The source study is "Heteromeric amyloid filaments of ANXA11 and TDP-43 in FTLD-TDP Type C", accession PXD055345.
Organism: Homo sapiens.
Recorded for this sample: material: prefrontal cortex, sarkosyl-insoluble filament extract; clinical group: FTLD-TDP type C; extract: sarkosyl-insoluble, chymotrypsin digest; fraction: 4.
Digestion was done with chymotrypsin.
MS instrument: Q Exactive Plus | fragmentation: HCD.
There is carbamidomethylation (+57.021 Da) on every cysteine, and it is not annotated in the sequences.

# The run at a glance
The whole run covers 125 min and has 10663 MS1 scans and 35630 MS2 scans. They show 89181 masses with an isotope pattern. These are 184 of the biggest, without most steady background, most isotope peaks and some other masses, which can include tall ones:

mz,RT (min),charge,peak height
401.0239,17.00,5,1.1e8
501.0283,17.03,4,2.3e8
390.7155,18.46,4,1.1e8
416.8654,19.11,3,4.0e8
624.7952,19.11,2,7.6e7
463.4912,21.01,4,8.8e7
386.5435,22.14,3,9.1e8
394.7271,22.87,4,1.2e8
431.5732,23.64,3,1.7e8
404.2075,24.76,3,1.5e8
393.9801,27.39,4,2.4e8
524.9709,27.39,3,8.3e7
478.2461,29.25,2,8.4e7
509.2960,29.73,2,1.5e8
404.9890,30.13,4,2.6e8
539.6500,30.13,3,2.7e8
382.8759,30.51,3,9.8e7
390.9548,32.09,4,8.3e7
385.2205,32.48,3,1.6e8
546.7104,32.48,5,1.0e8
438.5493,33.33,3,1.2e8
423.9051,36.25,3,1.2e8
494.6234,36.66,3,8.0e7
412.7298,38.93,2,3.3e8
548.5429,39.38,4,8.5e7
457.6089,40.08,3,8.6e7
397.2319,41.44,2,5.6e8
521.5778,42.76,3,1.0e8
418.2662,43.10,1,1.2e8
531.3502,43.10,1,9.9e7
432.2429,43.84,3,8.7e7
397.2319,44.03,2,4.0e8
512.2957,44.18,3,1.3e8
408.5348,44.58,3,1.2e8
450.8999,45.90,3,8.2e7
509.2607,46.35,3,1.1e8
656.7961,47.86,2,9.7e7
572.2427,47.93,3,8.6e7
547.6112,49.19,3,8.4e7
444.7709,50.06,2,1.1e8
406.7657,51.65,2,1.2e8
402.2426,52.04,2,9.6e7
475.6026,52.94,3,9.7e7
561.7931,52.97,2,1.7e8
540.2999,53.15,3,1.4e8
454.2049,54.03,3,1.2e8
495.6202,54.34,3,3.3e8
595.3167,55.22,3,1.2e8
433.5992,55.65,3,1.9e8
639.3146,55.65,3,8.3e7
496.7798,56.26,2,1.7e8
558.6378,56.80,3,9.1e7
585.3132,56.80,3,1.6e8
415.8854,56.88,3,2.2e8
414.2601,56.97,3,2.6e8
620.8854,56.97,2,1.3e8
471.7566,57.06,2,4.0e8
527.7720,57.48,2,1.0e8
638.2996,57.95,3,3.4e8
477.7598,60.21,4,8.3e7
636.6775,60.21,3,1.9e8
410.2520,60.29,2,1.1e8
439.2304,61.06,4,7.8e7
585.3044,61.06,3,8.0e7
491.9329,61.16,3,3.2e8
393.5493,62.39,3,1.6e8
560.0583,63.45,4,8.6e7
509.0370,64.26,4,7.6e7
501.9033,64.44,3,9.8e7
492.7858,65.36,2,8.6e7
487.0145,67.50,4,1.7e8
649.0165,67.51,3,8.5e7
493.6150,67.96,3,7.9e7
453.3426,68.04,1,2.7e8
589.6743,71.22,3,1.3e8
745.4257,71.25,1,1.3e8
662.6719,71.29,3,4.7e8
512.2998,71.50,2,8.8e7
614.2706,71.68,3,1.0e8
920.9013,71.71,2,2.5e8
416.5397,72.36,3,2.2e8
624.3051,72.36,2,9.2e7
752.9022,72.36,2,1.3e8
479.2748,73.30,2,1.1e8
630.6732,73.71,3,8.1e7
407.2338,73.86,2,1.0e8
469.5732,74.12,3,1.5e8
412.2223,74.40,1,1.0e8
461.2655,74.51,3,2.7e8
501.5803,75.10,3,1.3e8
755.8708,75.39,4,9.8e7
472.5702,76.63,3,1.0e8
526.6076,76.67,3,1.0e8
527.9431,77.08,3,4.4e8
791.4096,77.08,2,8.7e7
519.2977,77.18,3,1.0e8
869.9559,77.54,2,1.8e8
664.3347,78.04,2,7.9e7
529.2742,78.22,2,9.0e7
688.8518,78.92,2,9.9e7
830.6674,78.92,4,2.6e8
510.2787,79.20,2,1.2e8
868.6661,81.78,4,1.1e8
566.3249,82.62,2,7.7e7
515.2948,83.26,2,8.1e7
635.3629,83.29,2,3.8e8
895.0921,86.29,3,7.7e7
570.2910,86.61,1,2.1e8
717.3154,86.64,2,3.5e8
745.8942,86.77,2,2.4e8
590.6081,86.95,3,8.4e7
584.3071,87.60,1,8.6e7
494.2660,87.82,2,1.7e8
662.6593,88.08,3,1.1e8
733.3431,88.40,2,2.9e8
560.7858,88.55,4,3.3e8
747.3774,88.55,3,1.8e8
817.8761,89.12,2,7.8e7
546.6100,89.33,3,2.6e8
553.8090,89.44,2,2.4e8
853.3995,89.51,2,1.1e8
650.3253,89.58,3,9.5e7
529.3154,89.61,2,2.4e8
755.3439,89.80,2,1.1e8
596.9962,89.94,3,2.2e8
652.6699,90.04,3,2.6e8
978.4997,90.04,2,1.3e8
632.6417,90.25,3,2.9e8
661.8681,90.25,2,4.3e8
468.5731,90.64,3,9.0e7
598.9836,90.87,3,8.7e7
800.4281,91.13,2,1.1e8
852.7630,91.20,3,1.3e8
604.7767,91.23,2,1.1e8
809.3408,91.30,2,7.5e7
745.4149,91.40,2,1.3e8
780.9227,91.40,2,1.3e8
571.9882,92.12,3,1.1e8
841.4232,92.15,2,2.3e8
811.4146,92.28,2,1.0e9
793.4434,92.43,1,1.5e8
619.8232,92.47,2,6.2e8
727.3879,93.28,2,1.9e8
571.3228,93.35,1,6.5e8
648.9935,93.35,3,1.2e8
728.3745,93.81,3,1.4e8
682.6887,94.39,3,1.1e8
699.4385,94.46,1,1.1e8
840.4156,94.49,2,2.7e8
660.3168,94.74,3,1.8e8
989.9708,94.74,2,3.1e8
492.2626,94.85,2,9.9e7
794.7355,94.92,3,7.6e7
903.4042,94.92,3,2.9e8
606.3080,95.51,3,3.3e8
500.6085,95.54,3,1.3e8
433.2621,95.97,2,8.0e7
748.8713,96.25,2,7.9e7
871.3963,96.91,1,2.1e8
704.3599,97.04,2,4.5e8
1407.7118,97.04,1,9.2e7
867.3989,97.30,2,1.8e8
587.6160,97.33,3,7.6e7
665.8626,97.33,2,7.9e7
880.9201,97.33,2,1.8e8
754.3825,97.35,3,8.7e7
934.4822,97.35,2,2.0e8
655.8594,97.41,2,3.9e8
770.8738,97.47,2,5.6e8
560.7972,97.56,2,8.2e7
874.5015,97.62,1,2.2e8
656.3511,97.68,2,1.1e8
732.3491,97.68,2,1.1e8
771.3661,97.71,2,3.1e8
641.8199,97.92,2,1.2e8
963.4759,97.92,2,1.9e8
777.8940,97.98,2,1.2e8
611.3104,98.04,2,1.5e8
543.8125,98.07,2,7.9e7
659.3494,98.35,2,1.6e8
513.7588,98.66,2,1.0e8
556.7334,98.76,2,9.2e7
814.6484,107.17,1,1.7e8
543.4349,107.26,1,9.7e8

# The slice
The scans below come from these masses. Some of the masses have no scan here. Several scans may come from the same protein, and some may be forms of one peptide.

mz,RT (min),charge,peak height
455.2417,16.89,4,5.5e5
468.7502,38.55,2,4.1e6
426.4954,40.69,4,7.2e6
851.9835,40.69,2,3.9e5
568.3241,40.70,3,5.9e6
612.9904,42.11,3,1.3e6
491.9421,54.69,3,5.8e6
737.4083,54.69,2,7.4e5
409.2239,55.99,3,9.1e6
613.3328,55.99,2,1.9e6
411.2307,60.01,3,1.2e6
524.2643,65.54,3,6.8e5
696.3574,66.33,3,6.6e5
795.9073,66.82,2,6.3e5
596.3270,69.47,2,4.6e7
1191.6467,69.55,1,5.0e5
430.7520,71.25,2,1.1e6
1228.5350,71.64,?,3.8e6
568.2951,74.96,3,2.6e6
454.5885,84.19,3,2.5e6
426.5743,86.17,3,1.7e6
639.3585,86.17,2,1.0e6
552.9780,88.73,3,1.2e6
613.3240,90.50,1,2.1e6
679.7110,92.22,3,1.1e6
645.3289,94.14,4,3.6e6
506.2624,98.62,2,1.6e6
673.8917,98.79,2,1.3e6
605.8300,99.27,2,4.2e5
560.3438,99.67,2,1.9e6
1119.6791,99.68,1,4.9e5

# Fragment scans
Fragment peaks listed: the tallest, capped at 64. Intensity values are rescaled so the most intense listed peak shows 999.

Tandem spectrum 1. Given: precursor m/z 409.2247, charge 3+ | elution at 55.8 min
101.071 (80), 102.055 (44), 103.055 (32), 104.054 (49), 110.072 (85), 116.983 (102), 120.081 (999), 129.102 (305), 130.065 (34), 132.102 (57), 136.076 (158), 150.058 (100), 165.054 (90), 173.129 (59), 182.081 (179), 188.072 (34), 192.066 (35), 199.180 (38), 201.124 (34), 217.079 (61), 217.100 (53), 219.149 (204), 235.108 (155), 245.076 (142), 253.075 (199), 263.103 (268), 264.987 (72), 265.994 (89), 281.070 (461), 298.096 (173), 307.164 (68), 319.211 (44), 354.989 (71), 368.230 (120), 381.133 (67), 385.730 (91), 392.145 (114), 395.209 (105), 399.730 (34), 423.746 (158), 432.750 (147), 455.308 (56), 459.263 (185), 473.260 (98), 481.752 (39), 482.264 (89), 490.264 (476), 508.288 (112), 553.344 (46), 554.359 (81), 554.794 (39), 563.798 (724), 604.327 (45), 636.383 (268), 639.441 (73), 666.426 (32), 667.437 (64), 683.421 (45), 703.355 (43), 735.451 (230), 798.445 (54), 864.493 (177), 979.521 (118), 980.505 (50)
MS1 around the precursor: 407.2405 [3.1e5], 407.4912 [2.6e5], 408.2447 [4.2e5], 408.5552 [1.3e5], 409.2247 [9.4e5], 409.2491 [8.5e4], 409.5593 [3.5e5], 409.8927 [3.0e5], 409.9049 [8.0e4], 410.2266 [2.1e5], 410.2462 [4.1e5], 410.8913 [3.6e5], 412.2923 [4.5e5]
Leading candidate: VFDEVKRGIY
How sure: very strong, 99%
Annotation:
120.081 imm. F
563.798 y9^2+
490.264 y8^2+
263.103 int FD
636.383 y5
735.451 y6
219.149 a2
182.081 y1
864.493 y7
136.076 imm. Y
423.746 y7-H2O^2+
235.108 int FD-CO
432.750 y7^2+
245.076 int DE
368.230 y6^2+
979.521 y8
392.145 int FDE
508.288 y4
455.308 int KRGI
102.055 imm. E
481.752 y8-NH3^2+
554.794 y9-H2O^2+

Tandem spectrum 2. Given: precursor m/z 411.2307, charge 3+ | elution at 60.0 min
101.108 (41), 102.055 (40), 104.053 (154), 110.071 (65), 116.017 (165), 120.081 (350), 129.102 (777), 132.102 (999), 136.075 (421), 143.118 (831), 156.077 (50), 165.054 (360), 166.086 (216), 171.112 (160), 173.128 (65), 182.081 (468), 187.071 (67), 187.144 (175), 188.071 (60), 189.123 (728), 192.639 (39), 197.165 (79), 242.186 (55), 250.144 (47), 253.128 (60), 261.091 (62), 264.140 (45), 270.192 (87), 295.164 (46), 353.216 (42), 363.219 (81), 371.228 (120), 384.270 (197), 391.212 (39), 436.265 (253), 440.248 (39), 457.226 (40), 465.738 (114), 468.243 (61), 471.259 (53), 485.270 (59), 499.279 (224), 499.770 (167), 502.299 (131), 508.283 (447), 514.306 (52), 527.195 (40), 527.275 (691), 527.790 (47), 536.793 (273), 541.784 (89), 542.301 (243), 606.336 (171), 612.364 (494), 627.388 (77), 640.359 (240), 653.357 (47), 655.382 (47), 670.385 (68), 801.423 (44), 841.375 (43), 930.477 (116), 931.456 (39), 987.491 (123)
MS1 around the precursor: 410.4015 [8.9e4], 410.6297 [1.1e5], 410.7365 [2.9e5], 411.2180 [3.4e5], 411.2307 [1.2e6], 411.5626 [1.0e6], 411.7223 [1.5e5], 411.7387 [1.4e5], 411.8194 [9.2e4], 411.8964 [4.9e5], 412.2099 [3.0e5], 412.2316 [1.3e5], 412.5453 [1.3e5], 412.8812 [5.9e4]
Leading candidate: KLENKMEGIGL
How sure: strong, 90%
Annotation:
132.102 y1
189.123 y2
171.112 y2-H2O
104.053 imm. M
371.228 b3
930.477 b8
465.738 b8^2+
541.784 b10-H2O^2+
468.243 b4-NH3
485.270 b4
242.186 b2
353.216 b3-H2O
101.108 a1
102.055 imm. E
457.226 b8-NH3^2+

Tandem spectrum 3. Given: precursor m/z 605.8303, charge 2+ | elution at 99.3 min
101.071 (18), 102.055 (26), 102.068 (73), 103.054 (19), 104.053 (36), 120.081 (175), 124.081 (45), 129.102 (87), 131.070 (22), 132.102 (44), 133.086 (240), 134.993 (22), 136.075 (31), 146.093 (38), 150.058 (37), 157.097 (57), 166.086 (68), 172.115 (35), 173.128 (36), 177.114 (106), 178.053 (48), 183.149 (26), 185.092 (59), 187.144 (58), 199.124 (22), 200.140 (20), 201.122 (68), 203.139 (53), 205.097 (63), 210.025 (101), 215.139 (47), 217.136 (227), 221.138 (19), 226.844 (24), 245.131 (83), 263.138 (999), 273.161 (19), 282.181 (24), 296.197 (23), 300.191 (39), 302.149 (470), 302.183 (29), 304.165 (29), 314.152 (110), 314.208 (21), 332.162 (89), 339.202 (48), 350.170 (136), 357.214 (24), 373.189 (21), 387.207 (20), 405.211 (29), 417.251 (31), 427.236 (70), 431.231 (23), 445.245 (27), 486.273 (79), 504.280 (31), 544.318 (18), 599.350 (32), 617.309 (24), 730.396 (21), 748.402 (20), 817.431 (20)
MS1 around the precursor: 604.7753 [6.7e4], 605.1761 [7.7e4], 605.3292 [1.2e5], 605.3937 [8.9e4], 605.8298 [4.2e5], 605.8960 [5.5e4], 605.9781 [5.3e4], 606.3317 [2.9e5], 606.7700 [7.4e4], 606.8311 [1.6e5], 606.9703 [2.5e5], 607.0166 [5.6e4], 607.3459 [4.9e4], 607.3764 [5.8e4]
Leading candidate: MISIVGFLSPF
How sure: very strong, 99%
Annotation:
263.138 y2
217.136 a2
120.081 imm. F
350.170 y3
314.152 b3-H2O
332.162 b3
129.102 int VG-CO
245.131 b2
427.236 b4-H2O
166.086 y1
201.122 int IS
205.097 int GF
185.092 int SP
157.097 int VG
300.191 int SIV
104.053 imm. M
173.128 int IS-CO
417.251 a4
304.165 a3
405.211 int GFLS
445.245 b4
282.181 int SIV-H2O
357.214 int SIVG
296.197 int ISI-H2O
730.396 b7-H2O
314.208 int ISI
748.402 b7
544.318 b5

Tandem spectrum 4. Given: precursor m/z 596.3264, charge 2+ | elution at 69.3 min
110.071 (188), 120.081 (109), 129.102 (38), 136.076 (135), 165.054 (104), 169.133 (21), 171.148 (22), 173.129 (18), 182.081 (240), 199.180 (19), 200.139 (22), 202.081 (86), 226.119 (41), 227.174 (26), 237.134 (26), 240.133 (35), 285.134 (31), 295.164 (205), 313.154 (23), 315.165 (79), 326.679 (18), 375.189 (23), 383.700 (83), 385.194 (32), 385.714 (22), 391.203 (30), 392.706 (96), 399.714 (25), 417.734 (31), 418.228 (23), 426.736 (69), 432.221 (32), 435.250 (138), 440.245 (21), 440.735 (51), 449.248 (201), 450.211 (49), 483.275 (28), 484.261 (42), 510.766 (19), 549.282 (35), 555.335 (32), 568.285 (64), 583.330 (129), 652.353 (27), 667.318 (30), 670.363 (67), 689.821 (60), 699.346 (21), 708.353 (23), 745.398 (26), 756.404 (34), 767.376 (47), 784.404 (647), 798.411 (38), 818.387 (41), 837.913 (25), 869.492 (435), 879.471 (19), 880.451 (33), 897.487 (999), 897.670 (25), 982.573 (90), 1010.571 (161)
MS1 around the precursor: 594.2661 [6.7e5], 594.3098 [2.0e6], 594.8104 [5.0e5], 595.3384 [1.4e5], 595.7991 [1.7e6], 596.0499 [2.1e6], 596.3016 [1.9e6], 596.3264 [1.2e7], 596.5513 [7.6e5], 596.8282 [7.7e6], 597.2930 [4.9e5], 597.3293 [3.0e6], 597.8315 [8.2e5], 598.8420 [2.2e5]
Leading candidate: NNRVVSNLLY
How sure: very strong, 99%
Annotation:
897.487 b8
784.404 b7
869.492 a8
182.081 y1
295.164 y2
449.248 b8^2+
1010.571 b9
136.076 imm. Y
583.330 b5
392.706 b7^2+
982.573 a9
202.081 int SN
383.700 b7-H2O^2+
315.165 int SNL
670.363 b6
440.735 b8-NH3^2+
767.376 b7-NH3
484.261 b4
756.404 a7
385.194 b3
555.335 a5
652.353 b6-H2O
227.174 int LL
440.245 b8-H2O^2+
879.471 b8-H2O
199.180 int LL-CO
326.679 b6-H2O^2+

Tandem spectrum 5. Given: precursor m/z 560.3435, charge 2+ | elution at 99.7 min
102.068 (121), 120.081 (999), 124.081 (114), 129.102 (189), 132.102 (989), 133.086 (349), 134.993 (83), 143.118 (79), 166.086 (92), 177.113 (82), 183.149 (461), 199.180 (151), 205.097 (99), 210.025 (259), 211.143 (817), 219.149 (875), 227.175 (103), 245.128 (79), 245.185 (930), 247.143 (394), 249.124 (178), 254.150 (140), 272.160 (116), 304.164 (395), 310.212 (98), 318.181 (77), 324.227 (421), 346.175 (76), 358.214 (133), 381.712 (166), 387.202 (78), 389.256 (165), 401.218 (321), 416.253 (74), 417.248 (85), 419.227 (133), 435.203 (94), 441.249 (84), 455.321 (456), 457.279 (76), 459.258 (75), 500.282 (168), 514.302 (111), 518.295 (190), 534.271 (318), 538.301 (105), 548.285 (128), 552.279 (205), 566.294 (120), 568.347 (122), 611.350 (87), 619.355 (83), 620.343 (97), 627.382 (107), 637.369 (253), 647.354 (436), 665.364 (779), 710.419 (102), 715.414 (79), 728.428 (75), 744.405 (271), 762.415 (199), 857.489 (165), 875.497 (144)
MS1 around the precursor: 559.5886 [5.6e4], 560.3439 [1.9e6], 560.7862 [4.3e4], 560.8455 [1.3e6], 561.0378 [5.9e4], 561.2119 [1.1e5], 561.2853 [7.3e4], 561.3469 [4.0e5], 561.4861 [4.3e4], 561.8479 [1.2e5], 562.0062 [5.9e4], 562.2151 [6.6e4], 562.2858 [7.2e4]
Leading candidate: VFGITFPLLL
How sure: very strong, 99%
Annotation:
120.081 imm. F
132.102 y1
245.185 y2
219.149 a2
211.143 int PL
665.364 b6
183.149 int PL-CO
455.321 y4
647.354 b6-H2O
324.227 int PLL
304.164 b3
247.143 b2
744.405 b7-H2O
637.369 a6
762.415 b7
518.295 b5
249.124 int TF
500.282 b5-H2O
389.256 a4
857.489 b8-H2O
875.497 b8
254.150 int GIT-H2O
358.214 int FPL
419.227 int FGIT
272.160 int GIT
227.175 y2-H2O
205.097 int FG
417.248 b4
245.128 int FP
318.181 int FGI
346.175 int TFP
459.258 int ITFP

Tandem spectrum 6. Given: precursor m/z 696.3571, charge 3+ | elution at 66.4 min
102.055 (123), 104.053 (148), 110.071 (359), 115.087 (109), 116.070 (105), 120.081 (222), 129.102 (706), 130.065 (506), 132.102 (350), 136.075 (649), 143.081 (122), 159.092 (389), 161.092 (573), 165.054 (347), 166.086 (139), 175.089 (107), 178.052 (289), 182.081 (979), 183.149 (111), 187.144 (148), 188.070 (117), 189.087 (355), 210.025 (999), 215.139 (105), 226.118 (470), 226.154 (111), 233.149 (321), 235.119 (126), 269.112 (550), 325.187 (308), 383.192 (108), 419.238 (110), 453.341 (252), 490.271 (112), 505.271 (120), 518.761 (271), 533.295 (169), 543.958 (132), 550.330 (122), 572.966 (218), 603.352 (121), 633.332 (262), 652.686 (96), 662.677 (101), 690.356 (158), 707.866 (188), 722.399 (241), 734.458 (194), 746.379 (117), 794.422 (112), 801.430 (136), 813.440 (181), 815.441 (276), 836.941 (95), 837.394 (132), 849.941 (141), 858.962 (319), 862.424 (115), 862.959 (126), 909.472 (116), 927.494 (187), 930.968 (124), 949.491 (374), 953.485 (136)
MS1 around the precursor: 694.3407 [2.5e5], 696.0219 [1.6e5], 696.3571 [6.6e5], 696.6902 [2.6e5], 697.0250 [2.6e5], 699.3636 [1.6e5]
Leading candidate: TSPQVIKETHKPLGDWSY as its M+1 isotope
How sure: strong, 90%
Annotation:
182.081 y1
136.075 imm. Y
161.092 a2
269.112 y2
159.092 imm. W
949.491 y16^2+
110.071 imm. H
189.087 b2
325.187 int PQV
633.332 y16^3+
102.055 imm. E
909.472 b16^2+
383.192 int PLGD
836.941 y14^2+

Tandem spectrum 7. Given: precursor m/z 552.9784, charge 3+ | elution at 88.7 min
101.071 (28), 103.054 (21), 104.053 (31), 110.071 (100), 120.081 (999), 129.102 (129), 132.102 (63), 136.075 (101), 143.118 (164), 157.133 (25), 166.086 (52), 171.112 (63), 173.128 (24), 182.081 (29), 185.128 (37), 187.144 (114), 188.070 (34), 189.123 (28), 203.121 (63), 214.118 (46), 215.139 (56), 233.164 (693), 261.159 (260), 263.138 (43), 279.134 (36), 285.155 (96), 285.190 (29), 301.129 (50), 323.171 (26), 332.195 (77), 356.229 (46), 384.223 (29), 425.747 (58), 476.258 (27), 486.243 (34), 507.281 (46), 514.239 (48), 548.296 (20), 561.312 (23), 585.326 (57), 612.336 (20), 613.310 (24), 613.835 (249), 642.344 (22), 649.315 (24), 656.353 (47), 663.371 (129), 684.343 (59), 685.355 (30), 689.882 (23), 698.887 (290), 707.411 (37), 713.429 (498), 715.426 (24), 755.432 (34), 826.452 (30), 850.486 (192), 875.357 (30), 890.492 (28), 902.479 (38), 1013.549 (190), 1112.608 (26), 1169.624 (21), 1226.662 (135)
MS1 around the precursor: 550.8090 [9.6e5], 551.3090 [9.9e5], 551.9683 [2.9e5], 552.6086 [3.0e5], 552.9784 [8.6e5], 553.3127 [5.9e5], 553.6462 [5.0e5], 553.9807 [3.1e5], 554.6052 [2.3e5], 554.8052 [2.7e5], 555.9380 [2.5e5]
Leading candidate: FLAVGGVYHPRIASGL
How sure: very strong, 99%
Annotation:
120.081 imm. F
233.164 a2
713.429 y7
698.887 y14^2+
261.159 b2
613.835 y12^2+
850.486 y8
1013.549 y9
1226.662 y12
663.371 y13^2+
136.075 imm. Y
110.071 imm. H
285.155 int AVGG
332.195 b3
132.102 y1
171.112 y2-H2O
425.747 y8^2+
585.326 y11^2+
301.129 int YH
214.118 int VGG
507.281 y9^2+
263.138 int VY
185.128 int LA
755.432 y15^2+
189.123 y2
1112.608 y10
157.133 int LA-CO
689.882 y14-H2O^2+
548.296 y10-NH3^2+

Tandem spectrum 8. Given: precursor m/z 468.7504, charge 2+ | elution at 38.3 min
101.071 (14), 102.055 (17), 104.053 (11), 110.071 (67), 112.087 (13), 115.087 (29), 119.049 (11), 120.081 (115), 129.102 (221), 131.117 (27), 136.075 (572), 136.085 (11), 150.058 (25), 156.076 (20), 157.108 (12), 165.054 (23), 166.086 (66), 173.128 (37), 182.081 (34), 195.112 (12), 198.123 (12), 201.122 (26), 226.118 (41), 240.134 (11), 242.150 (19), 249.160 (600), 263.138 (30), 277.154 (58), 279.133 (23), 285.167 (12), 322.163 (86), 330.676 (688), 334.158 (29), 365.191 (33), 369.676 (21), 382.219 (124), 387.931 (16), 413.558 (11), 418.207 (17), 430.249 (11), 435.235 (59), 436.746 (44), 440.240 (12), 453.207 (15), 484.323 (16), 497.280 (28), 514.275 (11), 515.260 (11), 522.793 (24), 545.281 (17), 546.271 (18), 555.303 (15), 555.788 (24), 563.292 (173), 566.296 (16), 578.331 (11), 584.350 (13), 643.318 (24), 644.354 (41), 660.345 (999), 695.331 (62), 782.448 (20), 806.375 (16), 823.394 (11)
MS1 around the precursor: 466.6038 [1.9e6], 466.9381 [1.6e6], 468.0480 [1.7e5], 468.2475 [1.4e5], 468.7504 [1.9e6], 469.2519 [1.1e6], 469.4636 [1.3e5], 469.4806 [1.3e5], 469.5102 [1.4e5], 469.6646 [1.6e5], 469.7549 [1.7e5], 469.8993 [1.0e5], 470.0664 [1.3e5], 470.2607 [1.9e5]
Leading candidate: YIPQRPY
How sure: strong, 90%
Annotation:
660.345 y5
330.676 y5^2+
249.160 a2
136.075 imm. Y
563.292 y4
382.219 int PQR
322.163 y5-NH3^2+
435.235 y3
277.154 b2
226.118 int PQ
182.081 y1
643.318 y5-NH3
279.133 y2
546.271 y4-NH3
545.281 y4-H2O
418.207 y3-NH3
101.071 imm. Q
112.087 imm. R-NH3
198.123 int PQ-CO
285.167 int QR

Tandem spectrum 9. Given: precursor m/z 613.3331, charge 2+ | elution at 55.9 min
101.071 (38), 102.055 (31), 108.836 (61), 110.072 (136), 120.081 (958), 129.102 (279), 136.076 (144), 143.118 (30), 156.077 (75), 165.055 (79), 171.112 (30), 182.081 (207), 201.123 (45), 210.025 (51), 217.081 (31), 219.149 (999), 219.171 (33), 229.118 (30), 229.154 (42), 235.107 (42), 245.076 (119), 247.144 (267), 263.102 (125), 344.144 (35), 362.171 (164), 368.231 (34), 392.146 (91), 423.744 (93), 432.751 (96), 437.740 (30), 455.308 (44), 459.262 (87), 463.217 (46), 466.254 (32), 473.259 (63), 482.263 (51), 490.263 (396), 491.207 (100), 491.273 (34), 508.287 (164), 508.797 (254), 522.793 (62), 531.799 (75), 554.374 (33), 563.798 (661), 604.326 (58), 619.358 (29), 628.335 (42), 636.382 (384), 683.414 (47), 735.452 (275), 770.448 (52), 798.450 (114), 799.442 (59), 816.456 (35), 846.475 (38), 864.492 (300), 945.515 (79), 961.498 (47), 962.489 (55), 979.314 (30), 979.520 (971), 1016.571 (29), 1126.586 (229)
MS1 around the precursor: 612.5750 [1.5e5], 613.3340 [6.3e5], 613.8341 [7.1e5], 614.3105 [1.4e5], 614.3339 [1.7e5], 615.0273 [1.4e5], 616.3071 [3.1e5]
The same neutral mass as scan 1, at another charge and at about the same time. The peaks in common include that scan's y5, y6, y6^2+, y7, y7^2+, y8, y8^2+ and y9^2+.
Leading candidate: VFDEVKRGIY
How sure: very strong, 99%
Annotation:
219.149 a2
979.520 y8
120.081 imm. F
563.798 y9^2+
490.263 y8^2+
636.382 y5
864.492 y7
735.452 y6
247.144 b2
1126.586 y9
182.081 y1
508.287 y4
362.171 b3
136.076 imm. Y
263.102 int FD
245.076 int DE
432.751 y7^2+
423.744 y7-H2O^2+
392.146 int FDE
522.793 b9^2+
604.326 parent-H2O^2+
962.489 y8-NH3
201.123 int EV-CO
455.308 int KRGI
235.107 int FD-CO
846.475 y7-H2O
344.144 int DEV
368.231 y6^2+
466.254 b8^2+
217.081 int DE-CO
102.055 imm. E
171.112 int GI
229.118 int EV
143.118 int GI-CO
437.740 b7^2+
619.358 y5-NH3

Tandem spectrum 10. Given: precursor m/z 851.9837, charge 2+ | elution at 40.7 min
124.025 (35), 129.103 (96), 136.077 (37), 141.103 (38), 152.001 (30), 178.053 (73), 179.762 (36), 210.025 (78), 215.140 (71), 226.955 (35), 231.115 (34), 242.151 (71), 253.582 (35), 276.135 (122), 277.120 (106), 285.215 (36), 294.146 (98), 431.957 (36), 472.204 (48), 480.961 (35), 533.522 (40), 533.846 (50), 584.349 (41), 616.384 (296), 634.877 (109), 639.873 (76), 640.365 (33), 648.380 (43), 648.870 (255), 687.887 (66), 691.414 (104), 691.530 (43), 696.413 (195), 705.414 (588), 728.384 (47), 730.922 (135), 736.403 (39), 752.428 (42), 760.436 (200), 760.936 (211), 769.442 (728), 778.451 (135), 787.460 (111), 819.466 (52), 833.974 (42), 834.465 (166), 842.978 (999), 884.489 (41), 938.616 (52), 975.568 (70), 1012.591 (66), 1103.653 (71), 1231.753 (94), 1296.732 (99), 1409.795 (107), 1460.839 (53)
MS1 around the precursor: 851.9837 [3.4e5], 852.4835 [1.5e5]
Leading candidate: ELGGDKKRKGQVIQF
How sure: very strong, 99%
Annotation:
842.978 parent-H2O^2+
769.442 b14^2+
705.414 b13^2+
616.384 y10^2+
648.870 b12^2+
760.936 b14-NH3^2+
760.436 b14-H2O^2+
696.413 b13-H2O^2+
778.451 y14-H2O^2+
730.922 y13^2+
276.135 y2-H2O
787.460 y14^2+
1409.795 b13
277.120 y2-NH3
1296.732 b12
294.146 y2
1231.753 y10
639.873 b12-H2O^2+
215.140 a2
1103.653 y9
242.151 int IQ
975.568 y8
1012.591 b9
1460.839 y13
819.466 y7
472.204 b5
728.384 b7
884.489 b8
640.365 b12-NH3^2+

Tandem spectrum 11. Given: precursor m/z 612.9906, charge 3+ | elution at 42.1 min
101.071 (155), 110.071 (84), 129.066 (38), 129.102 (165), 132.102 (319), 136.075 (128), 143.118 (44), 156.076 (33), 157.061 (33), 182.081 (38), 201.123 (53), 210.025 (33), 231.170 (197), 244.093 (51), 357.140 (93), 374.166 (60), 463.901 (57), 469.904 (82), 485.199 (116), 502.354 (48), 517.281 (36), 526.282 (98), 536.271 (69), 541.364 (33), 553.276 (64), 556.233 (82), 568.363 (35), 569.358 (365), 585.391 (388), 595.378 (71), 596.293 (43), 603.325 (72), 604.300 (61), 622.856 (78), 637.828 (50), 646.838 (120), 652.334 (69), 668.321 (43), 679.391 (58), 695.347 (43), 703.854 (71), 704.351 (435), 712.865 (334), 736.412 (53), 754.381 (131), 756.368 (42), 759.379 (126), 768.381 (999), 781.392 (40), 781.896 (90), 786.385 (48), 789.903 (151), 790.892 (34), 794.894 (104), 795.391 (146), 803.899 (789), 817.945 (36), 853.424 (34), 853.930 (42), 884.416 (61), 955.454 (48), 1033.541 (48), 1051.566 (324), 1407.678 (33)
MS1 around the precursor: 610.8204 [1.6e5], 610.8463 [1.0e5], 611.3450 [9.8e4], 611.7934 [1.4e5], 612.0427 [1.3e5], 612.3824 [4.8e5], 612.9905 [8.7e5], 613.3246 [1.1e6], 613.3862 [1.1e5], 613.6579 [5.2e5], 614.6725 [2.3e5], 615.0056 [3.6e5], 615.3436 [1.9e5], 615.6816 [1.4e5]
Leading candidate: LSQSHVARATPGSDQAVL
How sure: very strong, 99%
Annotation:
768.381 b15^2+
803.899 b16^2+
704.351 b14^2+
1051.566 b10
132.102 y1
231.170 y2
101.071 imm. Q
795.391 b16-NH3^2+
759.379 b15-H2O^2+
646.838 b13^2+
485.199 int PGSDQ
794.894 b16-H2O^2+
526.282 b10^2+
357.140 int PGSD
110.071 imm. H
556.233 int PGSDQA
603.325 b12^2+
652.334 b6
553.276 b5
201.123 b2
244.093 int DQ
637.828 b13-H2O^2+
1033.541 b10-H2O
786.385 y8
695.347 b14-H2O^2+
853.930 y17-NH3^2+
517.281 b10-H2O^2+
853.424 b17^2+
1407.678 b14

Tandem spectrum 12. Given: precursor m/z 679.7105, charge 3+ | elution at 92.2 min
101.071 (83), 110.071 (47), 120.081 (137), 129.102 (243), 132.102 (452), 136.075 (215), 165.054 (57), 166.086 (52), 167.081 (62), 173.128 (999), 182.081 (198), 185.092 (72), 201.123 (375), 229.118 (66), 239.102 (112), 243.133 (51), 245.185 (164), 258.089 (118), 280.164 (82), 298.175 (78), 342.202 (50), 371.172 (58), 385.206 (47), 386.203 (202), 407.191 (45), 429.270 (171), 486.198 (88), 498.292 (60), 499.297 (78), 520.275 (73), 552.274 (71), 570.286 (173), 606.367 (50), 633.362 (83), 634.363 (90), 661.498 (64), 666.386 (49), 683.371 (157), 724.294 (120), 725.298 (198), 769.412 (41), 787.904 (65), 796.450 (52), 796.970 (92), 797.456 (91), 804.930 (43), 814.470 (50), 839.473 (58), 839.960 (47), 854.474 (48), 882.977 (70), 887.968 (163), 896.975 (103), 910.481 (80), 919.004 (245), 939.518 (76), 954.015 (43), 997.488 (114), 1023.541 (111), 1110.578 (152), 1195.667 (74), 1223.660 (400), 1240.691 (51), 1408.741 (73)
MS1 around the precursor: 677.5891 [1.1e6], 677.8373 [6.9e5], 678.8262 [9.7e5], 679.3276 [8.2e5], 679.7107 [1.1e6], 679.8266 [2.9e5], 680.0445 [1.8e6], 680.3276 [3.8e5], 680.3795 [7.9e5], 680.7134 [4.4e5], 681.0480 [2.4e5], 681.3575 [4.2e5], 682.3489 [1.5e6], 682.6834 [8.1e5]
Leading candidate: TVEDGPREILIKEGAPSLL
How sure: very strong, 99%
Annotation:
173.128 a2
132.102 y1
1223.660 b11
201.123 b2
919.004 y17^2+
386.203 int KEGA
429.270 y4
245.185 y2
887.968 b17-H2O^2+
1110.578 b10
997.488 b9
896.975 b17^2+
796.970 y15^2+
280.164 int PSL-H2O
298.175 int PSL
1195.667 a11
185.092 int PS
229.118 int VE
167.081 int PS-H2O
796.450 y8-H2O
243.133 int EI
814.470 y8
804.930 b15^2+
769.412 b14^2+
Probable co-eluting peptide: YKDILPCLDGY (2+), giving y1 182.081, y2 239.102, b3 407.191, b4 520.275, b5 633.362, y6 724.294

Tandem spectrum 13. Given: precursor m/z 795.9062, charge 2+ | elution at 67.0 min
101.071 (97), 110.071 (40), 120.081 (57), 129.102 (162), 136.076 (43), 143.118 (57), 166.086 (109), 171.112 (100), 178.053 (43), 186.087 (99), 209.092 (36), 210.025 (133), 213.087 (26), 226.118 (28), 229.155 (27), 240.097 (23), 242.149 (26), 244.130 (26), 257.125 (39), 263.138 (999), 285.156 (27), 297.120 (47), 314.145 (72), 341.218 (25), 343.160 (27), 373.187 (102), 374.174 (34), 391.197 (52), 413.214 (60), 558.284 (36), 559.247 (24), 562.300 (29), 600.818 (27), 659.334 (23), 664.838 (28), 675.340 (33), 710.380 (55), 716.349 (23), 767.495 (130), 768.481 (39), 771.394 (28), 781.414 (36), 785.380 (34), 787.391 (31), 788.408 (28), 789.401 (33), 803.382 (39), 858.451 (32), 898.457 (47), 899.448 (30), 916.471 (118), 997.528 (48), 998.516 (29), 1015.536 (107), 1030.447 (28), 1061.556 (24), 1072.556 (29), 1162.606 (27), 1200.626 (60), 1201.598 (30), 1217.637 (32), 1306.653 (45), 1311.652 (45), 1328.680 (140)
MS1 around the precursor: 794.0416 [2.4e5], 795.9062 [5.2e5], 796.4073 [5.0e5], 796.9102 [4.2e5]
Leading candidate: INDKSTGSIVGQQPF
How sure: very strong, 99%
Annotation:
263.138 y2
1328.680 b13
916.471 b9
166.086 y1
1015.536 b10
373.187 y3-H2O
186.087 int GQ
101.071 imm. Q
314.145 int GQQ
1200.626 b12
413.214 int VGQQ
120.081 imm. F
391.197 y3
997.528 b10-H2O
898.457 b9-H2O
1311.652 b13-NH3
257.125 int QQ
803.382 b8
558.284 b5
785.380 b8-H2O
374.174 y3-NH3
675.340 y6
858.451 y8-NH3
787.391 parent-NH3^2+
899.448 b9-NH3
1072.556 b11
998.516 b10-NH3
771.394 y7-NH3
226.118 int QP
664.838 b13^2+
600.818 b12^2+
285.156 int VGQ
343.160 b3
244.130 int DK
559.247 y5-NH3
716.349 b7
659.334 b6

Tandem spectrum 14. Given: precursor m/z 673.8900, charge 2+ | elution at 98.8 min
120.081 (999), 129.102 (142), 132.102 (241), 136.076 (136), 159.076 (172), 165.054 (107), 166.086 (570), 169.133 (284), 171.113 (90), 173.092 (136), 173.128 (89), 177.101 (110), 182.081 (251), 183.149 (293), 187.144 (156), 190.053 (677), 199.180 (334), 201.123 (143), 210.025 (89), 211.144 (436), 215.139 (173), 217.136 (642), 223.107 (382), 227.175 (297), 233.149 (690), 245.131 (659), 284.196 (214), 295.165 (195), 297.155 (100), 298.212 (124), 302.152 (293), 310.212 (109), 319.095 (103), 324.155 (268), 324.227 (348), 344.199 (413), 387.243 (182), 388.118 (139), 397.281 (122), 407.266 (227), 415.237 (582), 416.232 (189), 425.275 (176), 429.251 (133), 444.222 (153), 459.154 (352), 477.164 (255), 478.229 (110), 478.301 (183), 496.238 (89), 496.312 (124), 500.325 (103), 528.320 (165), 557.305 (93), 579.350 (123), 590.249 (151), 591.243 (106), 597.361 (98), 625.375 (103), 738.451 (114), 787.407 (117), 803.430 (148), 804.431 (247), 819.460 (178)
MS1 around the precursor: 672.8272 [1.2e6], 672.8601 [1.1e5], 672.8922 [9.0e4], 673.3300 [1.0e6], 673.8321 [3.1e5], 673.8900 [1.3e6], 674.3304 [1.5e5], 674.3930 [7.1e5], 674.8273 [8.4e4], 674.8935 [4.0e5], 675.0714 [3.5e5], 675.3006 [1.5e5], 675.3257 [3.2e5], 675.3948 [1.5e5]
Leading candidate: IMVAIPIITATGF
How sure: very strong, 99%
Annotation:
120.081 imm. F
245.131 b2
217.136 a2
415.237 b4
166.086 y1
344.199 b3
223.107 y2
324.227 int IPI
302.152 int MVA
324.155 y3
284.196 int VAI
387.243 a4
819.460 y8
425.275 int PIIT
528.320 b5
496.312 int PIITA
738.451 b7
478.229 y5-H2O
625.375 b6
500.325 a5
597.361 int PIITAT
496.238 y5

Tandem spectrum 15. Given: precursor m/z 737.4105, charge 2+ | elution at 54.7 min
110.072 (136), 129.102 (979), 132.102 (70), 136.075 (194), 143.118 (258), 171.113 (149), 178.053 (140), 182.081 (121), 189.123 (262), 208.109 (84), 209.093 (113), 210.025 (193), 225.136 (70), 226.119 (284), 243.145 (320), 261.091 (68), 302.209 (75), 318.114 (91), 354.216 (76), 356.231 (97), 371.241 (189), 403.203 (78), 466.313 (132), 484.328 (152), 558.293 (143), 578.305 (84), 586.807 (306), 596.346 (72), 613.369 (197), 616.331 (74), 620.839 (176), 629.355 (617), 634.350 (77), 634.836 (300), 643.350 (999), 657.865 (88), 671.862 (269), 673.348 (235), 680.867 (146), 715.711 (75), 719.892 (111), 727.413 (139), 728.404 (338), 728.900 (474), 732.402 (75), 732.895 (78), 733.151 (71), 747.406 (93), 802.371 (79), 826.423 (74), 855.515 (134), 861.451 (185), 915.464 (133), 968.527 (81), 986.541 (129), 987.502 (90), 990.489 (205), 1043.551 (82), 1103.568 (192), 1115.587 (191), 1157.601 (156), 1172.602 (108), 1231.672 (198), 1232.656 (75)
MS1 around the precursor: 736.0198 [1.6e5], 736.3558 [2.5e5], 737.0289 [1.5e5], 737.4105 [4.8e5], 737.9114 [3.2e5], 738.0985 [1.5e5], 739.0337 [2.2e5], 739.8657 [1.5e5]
Compared with scan 2, the neutral mass is about 242.14 Da heavier. Shared peaks include scan 2's y1 and y2. Shifted by that mass, divided by the ion's charge: that scan's b2 to 484.328 (b4 here), b3 to 613.369 (b5 here), b4 to 727.413 (b6 here), b8 to 1172.602 (b10 here), b8^2+ to 586.807 (b10^2+ here).
Leading candidate: KNKLENKMEGIGL
How sure: very strong, 99%
Annotation:
643.350 b11^2+
728.900 parent-NH3^2+
728.404 parent-H2O^2+
243.145 b2
586.807 b10^2+
634.836 b11-NH3^2+
226.119 b2-NH3
671.862 b12^2+
189.123 y2
673.348 y12^2+
990.489 y9
1231.672 y11
613.369 b5
1103.568 y10
1115.587 b9
371.241 b3
861.451 y8
484.328 b4
171.113 y2-H2O
558.293 b9^2+
727.413 b6
855.515 b7
466.313 b4-H2O
986.541 b8
1172.602 b10
356.231 int NKL
747.406 y7
318.114 int MEG
578.305 b10-NH3^2+
968.527 b8-H2O
634.350 b11-H2O^2+
354.216 b3-NH3
302.209 y3
616.331 y11^2+
596.346 b5-NH3
225.136 b2-H2O
132.102 y1
261.091 int ME

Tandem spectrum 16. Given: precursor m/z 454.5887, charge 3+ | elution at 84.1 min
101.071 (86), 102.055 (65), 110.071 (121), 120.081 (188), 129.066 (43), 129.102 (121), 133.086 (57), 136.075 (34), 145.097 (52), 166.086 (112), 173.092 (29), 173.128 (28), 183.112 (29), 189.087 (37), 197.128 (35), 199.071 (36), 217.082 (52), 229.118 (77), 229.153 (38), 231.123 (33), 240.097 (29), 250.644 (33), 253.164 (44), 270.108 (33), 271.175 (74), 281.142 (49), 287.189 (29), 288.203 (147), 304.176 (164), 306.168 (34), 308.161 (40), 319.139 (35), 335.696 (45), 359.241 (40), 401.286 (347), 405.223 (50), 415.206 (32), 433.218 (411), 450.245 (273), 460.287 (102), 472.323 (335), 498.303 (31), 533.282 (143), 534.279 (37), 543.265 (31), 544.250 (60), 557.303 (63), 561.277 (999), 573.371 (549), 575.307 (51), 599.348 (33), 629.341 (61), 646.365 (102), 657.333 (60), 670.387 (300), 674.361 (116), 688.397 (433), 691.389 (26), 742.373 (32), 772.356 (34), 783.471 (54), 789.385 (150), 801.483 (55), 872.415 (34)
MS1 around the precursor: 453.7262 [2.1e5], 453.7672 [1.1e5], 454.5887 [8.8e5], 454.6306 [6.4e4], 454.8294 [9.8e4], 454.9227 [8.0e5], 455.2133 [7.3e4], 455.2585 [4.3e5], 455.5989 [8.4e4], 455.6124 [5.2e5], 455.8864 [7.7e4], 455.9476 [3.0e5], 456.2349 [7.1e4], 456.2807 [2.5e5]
Leading candidate: RFEQLDTAIRL
How sure: very strong, 99%
Annotation:
561.277 b4
573.371 y5
688.397 y6
433.218 b3
401.286 y3
472.323 y4
670.387 y6-H2O
120.081 imm. F
304.176 b2
789.385 b6
288.203 y2
533.282 a4
674.361 b5
646.365 a5
101.071 imm. Q
229.118 int LD
271.175 y2-NH3
102.055 imm. E
657.333 b5-NH3
544.250 b4-NH3
801.483 y7
783.471 y7-H2O
145.097 int TA-CO
217.082 int DT
405.223 a3
281.142 b4^2+
335.696 y6-H2O^2+
189.087 int DT-CO
199.071 int DT-H2O
772.356 b6-NH3
415.206 b3-H2O
543.265 b4-H2O
287.189 y5^2+
173.092 int TA

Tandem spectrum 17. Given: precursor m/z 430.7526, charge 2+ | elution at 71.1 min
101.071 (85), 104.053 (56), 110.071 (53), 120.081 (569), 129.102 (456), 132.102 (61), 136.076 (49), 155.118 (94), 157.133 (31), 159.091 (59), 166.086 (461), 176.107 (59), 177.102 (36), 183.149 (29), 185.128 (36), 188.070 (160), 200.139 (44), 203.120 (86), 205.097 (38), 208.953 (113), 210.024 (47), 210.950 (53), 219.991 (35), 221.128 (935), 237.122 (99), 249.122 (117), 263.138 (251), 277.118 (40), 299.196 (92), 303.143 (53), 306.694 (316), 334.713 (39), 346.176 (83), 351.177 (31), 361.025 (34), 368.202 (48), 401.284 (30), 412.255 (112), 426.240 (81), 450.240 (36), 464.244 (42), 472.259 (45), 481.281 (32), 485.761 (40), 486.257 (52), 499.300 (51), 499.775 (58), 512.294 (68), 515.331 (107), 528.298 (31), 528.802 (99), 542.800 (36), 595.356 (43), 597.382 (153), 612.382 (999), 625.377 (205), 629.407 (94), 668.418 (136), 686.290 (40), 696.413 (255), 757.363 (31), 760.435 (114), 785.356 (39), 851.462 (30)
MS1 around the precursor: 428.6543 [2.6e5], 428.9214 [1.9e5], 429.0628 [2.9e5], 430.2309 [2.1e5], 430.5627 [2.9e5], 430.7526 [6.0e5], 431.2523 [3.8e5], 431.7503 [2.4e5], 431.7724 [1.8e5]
Leading candidate: TFPNRLL
How sure: moderate, 80%
Annotation:
612.382 y5
221.128 a2
120.081 imm. F
306.694 y5^2+
249.122 b2
515.331 y4
346.176 b3
132.102 y1
368.202 int PNR
595.356 y5-NH3
401.284 y3

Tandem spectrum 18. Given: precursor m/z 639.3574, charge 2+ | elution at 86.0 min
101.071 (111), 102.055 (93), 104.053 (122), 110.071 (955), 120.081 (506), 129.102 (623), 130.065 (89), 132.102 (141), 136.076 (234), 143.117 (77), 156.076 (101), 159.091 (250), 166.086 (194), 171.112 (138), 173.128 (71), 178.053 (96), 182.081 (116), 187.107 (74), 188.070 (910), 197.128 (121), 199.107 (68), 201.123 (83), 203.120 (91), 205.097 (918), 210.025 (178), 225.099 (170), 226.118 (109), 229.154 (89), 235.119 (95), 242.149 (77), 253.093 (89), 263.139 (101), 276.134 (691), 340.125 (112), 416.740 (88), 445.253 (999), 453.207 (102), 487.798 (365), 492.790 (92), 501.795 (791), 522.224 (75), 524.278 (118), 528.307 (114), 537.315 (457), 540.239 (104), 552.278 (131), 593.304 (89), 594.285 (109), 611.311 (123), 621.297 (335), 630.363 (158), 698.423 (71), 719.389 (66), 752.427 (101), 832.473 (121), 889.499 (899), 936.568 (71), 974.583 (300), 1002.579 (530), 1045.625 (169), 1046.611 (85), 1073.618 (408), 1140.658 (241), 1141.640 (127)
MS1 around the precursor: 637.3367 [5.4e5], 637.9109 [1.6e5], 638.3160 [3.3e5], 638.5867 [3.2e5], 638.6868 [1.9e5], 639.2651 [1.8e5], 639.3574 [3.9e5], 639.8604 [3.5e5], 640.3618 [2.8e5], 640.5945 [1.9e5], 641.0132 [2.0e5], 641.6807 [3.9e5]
Leading candidate: HPRIASGLGLAW
How sure: very strong, 99%
Annotation:
445.253 b9^2+
110.071 imm. H
205.097 y1
889.499 b9
501.795 b10^2+
276.134 y2
1002.579 b10
537.315 b11^2+
1073.618 b11
974.583 a10
159.091 imm. W
1140.658 y11
1045.625 a11
171.112 int GL
832.473 b8
528.307 b11-H2O^2+
235.119 b2
492.790 b10-H2O^2+
416.740 b8^2+
143.117 int GL-CO
242.149 int GLA
719.389 b7

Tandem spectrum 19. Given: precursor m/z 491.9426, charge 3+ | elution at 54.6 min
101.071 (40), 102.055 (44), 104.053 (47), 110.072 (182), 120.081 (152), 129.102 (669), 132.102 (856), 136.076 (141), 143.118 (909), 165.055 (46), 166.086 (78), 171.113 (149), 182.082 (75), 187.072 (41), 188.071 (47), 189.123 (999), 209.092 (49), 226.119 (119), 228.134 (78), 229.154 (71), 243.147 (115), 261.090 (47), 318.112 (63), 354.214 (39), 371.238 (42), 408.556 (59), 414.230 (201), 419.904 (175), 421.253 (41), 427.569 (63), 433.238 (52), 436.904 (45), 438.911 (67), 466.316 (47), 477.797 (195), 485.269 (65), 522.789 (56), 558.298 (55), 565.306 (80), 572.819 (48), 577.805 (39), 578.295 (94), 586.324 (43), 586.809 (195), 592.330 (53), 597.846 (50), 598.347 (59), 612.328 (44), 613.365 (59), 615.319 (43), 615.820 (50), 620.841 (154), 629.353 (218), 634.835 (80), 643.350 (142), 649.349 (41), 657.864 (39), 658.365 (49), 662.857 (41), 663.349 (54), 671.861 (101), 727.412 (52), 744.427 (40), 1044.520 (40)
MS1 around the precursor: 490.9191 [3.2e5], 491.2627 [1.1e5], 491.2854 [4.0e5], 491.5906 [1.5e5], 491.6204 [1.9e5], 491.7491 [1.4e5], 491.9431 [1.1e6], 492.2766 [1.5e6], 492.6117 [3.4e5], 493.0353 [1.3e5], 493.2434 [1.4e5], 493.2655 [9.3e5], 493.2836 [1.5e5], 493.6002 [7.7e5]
The same neutral mass as scan 15, at another charge and at about the same time. The peaks in common include that scan's b5, b6, b9^2+, b10^2+, b11^2+, b12^2+, y1 and y2.
Leading candidate: KNKLENKMEGIGL
How sure: very strong, 99%
Annotation:
189.123 y2
132.102 y1
586.809 b10^2+
171.113 y2-H2O
643.350 b11^2+
226.119 b2-NH3
243.147 b2
671.861 b12^2+
578.295 b10-NH3^2+
634.835 b11-NH3^2+
228.134 int GIG
485.269 int NKLE
318.112 int MEG
613.365 b5
558.298 b9^2+
663.349 b12-NH3^2+
727.412 b6
466.316 b4-H2O
104.053 imm. M
102.055 imm. E
371.238 b3
662.857 b12-H2O^2+
577.805 b10-H2O^2+
354.214 b3-NH3

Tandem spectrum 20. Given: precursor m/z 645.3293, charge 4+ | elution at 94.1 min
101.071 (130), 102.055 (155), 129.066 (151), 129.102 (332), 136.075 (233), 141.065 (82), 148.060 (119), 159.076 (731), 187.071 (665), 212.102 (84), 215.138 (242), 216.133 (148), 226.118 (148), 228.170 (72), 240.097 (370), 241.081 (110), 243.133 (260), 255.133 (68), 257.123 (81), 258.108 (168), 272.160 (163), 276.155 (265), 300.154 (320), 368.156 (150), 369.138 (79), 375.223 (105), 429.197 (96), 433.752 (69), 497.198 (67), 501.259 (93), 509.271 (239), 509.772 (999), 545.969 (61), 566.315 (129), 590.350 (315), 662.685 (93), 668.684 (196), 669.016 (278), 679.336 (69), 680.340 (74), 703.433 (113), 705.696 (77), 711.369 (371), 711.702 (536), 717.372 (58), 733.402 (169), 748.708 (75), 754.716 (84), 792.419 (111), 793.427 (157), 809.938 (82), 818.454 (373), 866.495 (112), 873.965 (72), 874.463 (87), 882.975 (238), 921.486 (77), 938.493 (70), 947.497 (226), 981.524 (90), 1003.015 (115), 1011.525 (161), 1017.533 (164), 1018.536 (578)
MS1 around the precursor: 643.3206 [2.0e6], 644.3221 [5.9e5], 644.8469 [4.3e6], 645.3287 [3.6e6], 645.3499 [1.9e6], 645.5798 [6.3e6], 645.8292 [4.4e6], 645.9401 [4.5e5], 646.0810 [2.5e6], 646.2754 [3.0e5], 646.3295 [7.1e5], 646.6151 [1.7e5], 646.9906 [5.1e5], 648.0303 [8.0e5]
Leading candidate: DALEQQEEGINRLTDYISKVKE
How sure: very strong, 99%
Annotation:
159.076 a2
187.071 b2
818.454 y14^2+
240.097 int EQ-H2O
300.154 b3
590.350 y5
276.155 y2
243.133 int LE
215.138 int LT
882.975 y15^2+
136.075 imm. Y
947.497 y16^2+
733.402 y12^2+
258.108 int EQ
272.160 a3
1011.525 y17^2+
102.055 imm. E
216.133 int SK
101.071 imm. Q
148.060 y1
1003.015 y17-NH3^2+
703.433 y6
866.495 y7
375.223 y3
429.197 b4
981.524 y8
874.463 y15-NH3^2+
809.938 y14-NH3^2+
257.123 int QQ
873.965 y15-H2O^2+
228.170 int KV
938.493 y16-H2O^2+
433.752 y7^2+
545.969 y14^3+
717.372 y18^3+

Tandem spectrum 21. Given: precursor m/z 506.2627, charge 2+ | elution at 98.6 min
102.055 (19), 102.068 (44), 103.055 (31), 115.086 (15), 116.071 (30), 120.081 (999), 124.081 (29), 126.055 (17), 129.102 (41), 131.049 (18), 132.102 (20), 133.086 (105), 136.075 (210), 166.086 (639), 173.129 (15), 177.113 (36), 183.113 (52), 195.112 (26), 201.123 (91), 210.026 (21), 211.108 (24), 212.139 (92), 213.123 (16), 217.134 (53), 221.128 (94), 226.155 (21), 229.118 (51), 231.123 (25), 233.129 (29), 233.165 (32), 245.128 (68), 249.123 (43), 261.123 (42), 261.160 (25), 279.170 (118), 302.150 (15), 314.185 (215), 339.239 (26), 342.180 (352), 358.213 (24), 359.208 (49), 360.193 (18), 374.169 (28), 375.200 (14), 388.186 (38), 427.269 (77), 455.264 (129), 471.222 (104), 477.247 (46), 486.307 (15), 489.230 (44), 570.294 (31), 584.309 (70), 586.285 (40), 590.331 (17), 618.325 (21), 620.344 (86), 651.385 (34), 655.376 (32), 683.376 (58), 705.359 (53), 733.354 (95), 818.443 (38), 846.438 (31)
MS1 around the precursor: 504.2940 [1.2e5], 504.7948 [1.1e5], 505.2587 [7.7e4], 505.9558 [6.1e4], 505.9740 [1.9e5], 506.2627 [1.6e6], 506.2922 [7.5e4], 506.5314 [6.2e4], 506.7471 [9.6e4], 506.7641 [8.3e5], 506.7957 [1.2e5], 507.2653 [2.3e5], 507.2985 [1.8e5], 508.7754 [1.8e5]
Leading candidate: EVYPPFLF
How sure: very strong, 99%
Annotation:
120.081 imm. F
166.086 y1
342.180 int PPF
136.075 imm. Y
455.264 int PPFL
279.170 y2
471.222 b4-H2O
733.354 b6
201.123 a2
620.344 y5
245.128 int PF
217.134 int PF-CO
705.359 a6
229.118 b2
489.230 b4
261.123 int YP
586.285 b5
818.443 a7
846.438 b7
233.129 int YP-CO
374.169 b3-H2O
195.112 int PP
261.160 y2-H2O
358.213 int PFL
211.108 b2-H2O
102.055 a1
360.193 int VYP

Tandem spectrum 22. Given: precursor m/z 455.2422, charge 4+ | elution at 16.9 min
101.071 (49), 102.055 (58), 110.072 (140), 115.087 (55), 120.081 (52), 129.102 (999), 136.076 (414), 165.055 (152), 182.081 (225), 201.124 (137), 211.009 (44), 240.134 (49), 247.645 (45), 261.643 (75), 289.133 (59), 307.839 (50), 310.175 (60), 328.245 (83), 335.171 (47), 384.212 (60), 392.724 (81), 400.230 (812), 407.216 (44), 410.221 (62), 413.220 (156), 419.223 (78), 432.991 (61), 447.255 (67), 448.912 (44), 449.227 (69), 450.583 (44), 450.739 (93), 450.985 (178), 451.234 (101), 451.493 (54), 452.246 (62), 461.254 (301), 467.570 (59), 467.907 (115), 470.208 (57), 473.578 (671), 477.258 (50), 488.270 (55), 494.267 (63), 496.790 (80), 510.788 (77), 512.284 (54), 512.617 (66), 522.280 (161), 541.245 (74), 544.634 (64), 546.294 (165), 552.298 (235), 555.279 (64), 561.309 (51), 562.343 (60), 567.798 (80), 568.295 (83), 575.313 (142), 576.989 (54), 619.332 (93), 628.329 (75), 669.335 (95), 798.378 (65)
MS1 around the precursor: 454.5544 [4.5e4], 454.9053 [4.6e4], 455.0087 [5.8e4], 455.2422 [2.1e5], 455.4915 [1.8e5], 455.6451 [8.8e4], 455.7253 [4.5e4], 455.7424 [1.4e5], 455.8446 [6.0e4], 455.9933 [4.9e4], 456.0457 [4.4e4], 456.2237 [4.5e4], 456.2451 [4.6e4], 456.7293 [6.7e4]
Leading candidate: RKDLRDHVEKACKY
How sure: very strong, 99%
Annotation:
400.230 b3
473.578 y11^3+
136.076 imm. Y
461.254 b7^2+
182.081 y1
450.985 parent-NH3^4+
546.294 b13^3+
522.280 int LRDH
575.313 b9^2+
110.072 imm. H
451.234 parent-NH3^4+ isotope
669.335 y5
450.739 parent-H2O^4+
392.724 b6^2+
510.788 b8^2+
541.245 y4
449.227 y7^2+
798.378 y6
452.246 b7-H2O^2+
310.175 y2
384.212 b6-NH3^2+
289.133 int CK
102.055 imm. E
470.208 y3
307.839 b7^3+
335.171 y5^2+

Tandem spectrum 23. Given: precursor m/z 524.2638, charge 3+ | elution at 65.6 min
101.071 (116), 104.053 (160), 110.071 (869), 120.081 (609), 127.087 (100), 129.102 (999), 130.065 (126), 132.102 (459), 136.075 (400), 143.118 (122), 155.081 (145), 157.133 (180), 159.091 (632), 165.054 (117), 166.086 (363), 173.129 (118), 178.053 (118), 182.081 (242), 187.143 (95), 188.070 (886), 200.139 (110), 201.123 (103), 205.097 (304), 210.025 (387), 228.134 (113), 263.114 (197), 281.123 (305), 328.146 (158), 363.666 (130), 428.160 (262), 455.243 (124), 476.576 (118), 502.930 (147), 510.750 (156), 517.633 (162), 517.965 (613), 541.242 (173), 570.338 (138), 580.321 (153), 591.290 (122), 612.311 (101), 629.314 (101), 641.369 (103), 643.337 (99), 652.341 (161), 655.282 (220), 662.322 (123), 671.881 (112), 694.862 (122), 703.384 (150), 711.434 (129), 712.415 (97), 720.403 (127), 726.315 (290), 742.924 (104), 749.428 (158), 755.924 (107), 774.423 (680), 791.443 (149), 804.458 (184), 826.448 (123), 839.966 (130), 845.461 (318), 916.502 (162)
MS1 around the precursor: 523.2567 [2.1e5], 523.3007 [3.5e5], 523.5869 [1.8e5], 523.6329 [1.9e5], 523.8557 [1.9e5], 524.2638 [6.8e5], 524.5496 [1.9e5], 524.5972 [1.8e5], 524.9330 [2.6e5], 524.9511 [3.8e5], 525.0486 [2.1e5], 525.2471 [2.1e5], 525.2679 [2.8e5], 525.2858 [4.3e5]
Leading candidate: [Acetyl]-THM[Oxidation]LNAAADRVKW
How sure: very strong, 99%
Annotation:
110.071 imm. H
774.423 y6
159.091 imm. W
845.461 y7
281.123 b2
205.097 y1
726.315 b6
428.160 b3
655.282 b5
263.114 b2-H2O
541.242 b4
916.502 y8
104.053 imm. M
328.146 b5^2+
703.384 y5
502.930 parent-CH4SO^3+
363.666 b6^2+
662.322 b6-CH4SO
591.290 b5-CH4SO
476.576 y12^3+

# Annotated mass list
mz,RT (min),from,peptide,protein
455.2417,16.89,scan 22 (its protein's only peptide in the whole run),RKDLRDHVEKACKY,TRAF3 (rests on one peptide)
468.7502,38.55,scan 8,YIPQRPY,ABCD2 (or a close relative)
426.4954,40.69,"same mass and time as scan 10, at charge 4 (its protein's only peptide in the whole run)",ELGGDKKRKGQVIQF,RPL36A (or a close relative) (rests on one peptide)
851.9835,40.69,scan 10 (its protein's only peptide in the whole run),ELGGDKKRKGQVIQF,RPL36A (or a close relative) (rests on one peptide)
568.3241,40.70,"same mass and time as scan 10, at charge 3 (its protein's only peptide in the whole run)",ELGGDKKRKGQVIQF,RPL36A (or a close relative) (rests on one peptide)
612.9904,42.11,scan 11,LSQSHVARATPGSDQAVL,NCDN
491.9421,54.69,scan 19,KNKLENKMEGIGL,ARL6IP5
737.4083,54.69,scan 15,KNKLENKMEGIGL,ARL6IP5
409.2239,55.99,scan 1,VFDEVKRGIY,ABCD2
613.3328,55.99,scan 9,VFDEVKRGIY,ABCD2
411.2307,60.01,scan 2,KLENKMEGIGL,ARL6IP5
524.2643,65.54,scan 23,[Acetyl]-THM[Oxidation]LNAAADRVKW,ABCD2
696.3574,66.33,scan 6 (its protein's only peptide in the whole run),TSPQVIKETHKPLGDWSY as its M+1 isotope,ALDH4A1 (rests on one peptide)
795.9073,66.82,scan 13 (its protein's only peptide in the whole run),INDKSTGSIVGQQPF,ALDH4A1 (rests on one peptide)
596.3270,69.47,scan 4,NNRVVSNLLY,ARL6IP5
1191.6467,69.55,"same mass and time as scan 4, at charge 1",NNRVVSNLLY,ARL6IP5
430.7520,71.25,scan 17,TFPNRLL (uncertain),"NCDN, if the peptide is right"
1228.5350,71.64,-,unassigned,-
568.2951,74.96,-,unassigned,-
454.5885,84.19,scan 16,RFEQLDTAIRL,ABCD2
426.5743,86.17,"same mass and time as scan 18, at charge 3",HPRIASGLGLAW,MGST3
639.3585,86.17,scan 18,HPRIASGLGLAW,MGST3
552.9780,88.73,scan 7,FLAVGGVYHPRIASGL,MGST3
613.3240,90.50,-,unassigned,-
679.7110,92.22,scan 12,TVEDGPREILIKEGAPSLL,NCDN
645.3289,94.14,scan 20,DALEQQEEGINRLTDYISKVKE,ARL6IP5
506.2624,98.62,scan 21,EVYPPFLF,MGST3
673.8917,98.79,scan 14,IMVAIPIITATGF,ABCD2
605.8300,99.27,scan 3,MISIVGFLSPF,ARL6IP5
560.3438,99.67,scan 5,VFGITFPLLL,ARL6IP5
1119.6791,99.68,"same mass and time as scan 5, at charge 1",VFGITFPLLL,ARL6IP5

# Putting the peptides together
- Scans 1, 8, 9, 14, 16 and 23: 5 peptides of ATP-binding cassette sub-family D member 2 (ABCD2, Q9UBJ2). These scans cover residues 2-14, 358-370, 429-438, 545-551 and 684-694 of its 740 residues. 1 of the peptides could also come from a close relative.
- Scans 2, 3, 4, 5, 15, 19 and 20: 6 peptides of PRA1 family protein 3 (ARL6IP5, O75915). These scans cover residues 33-42, 54-64, 123-132, 145-157 and 167-188 of its 188 residues.
- Scans 6 and 13: 2 peptides of Delta-1-pyrroline-5-carboxylate dehydrogenase, mitochondrial (ALDH4A1, P30038). These scans cover residues 506-520 and 542-559 of its 563 residues.
- Scans 7, 18 and 21: 3 peptides of Glutathione S-transferase 3, mitochondrial (MGST3, O14880). These scans cover residues 66-93 of its 152 residues.
- Scans 11 and 12: 2 peptides of Neurochondrin (NCDN, Q9UBB6). These scans cover residues 472-490 and 603-620 of its 729 residues. Scan 17 may belong here too.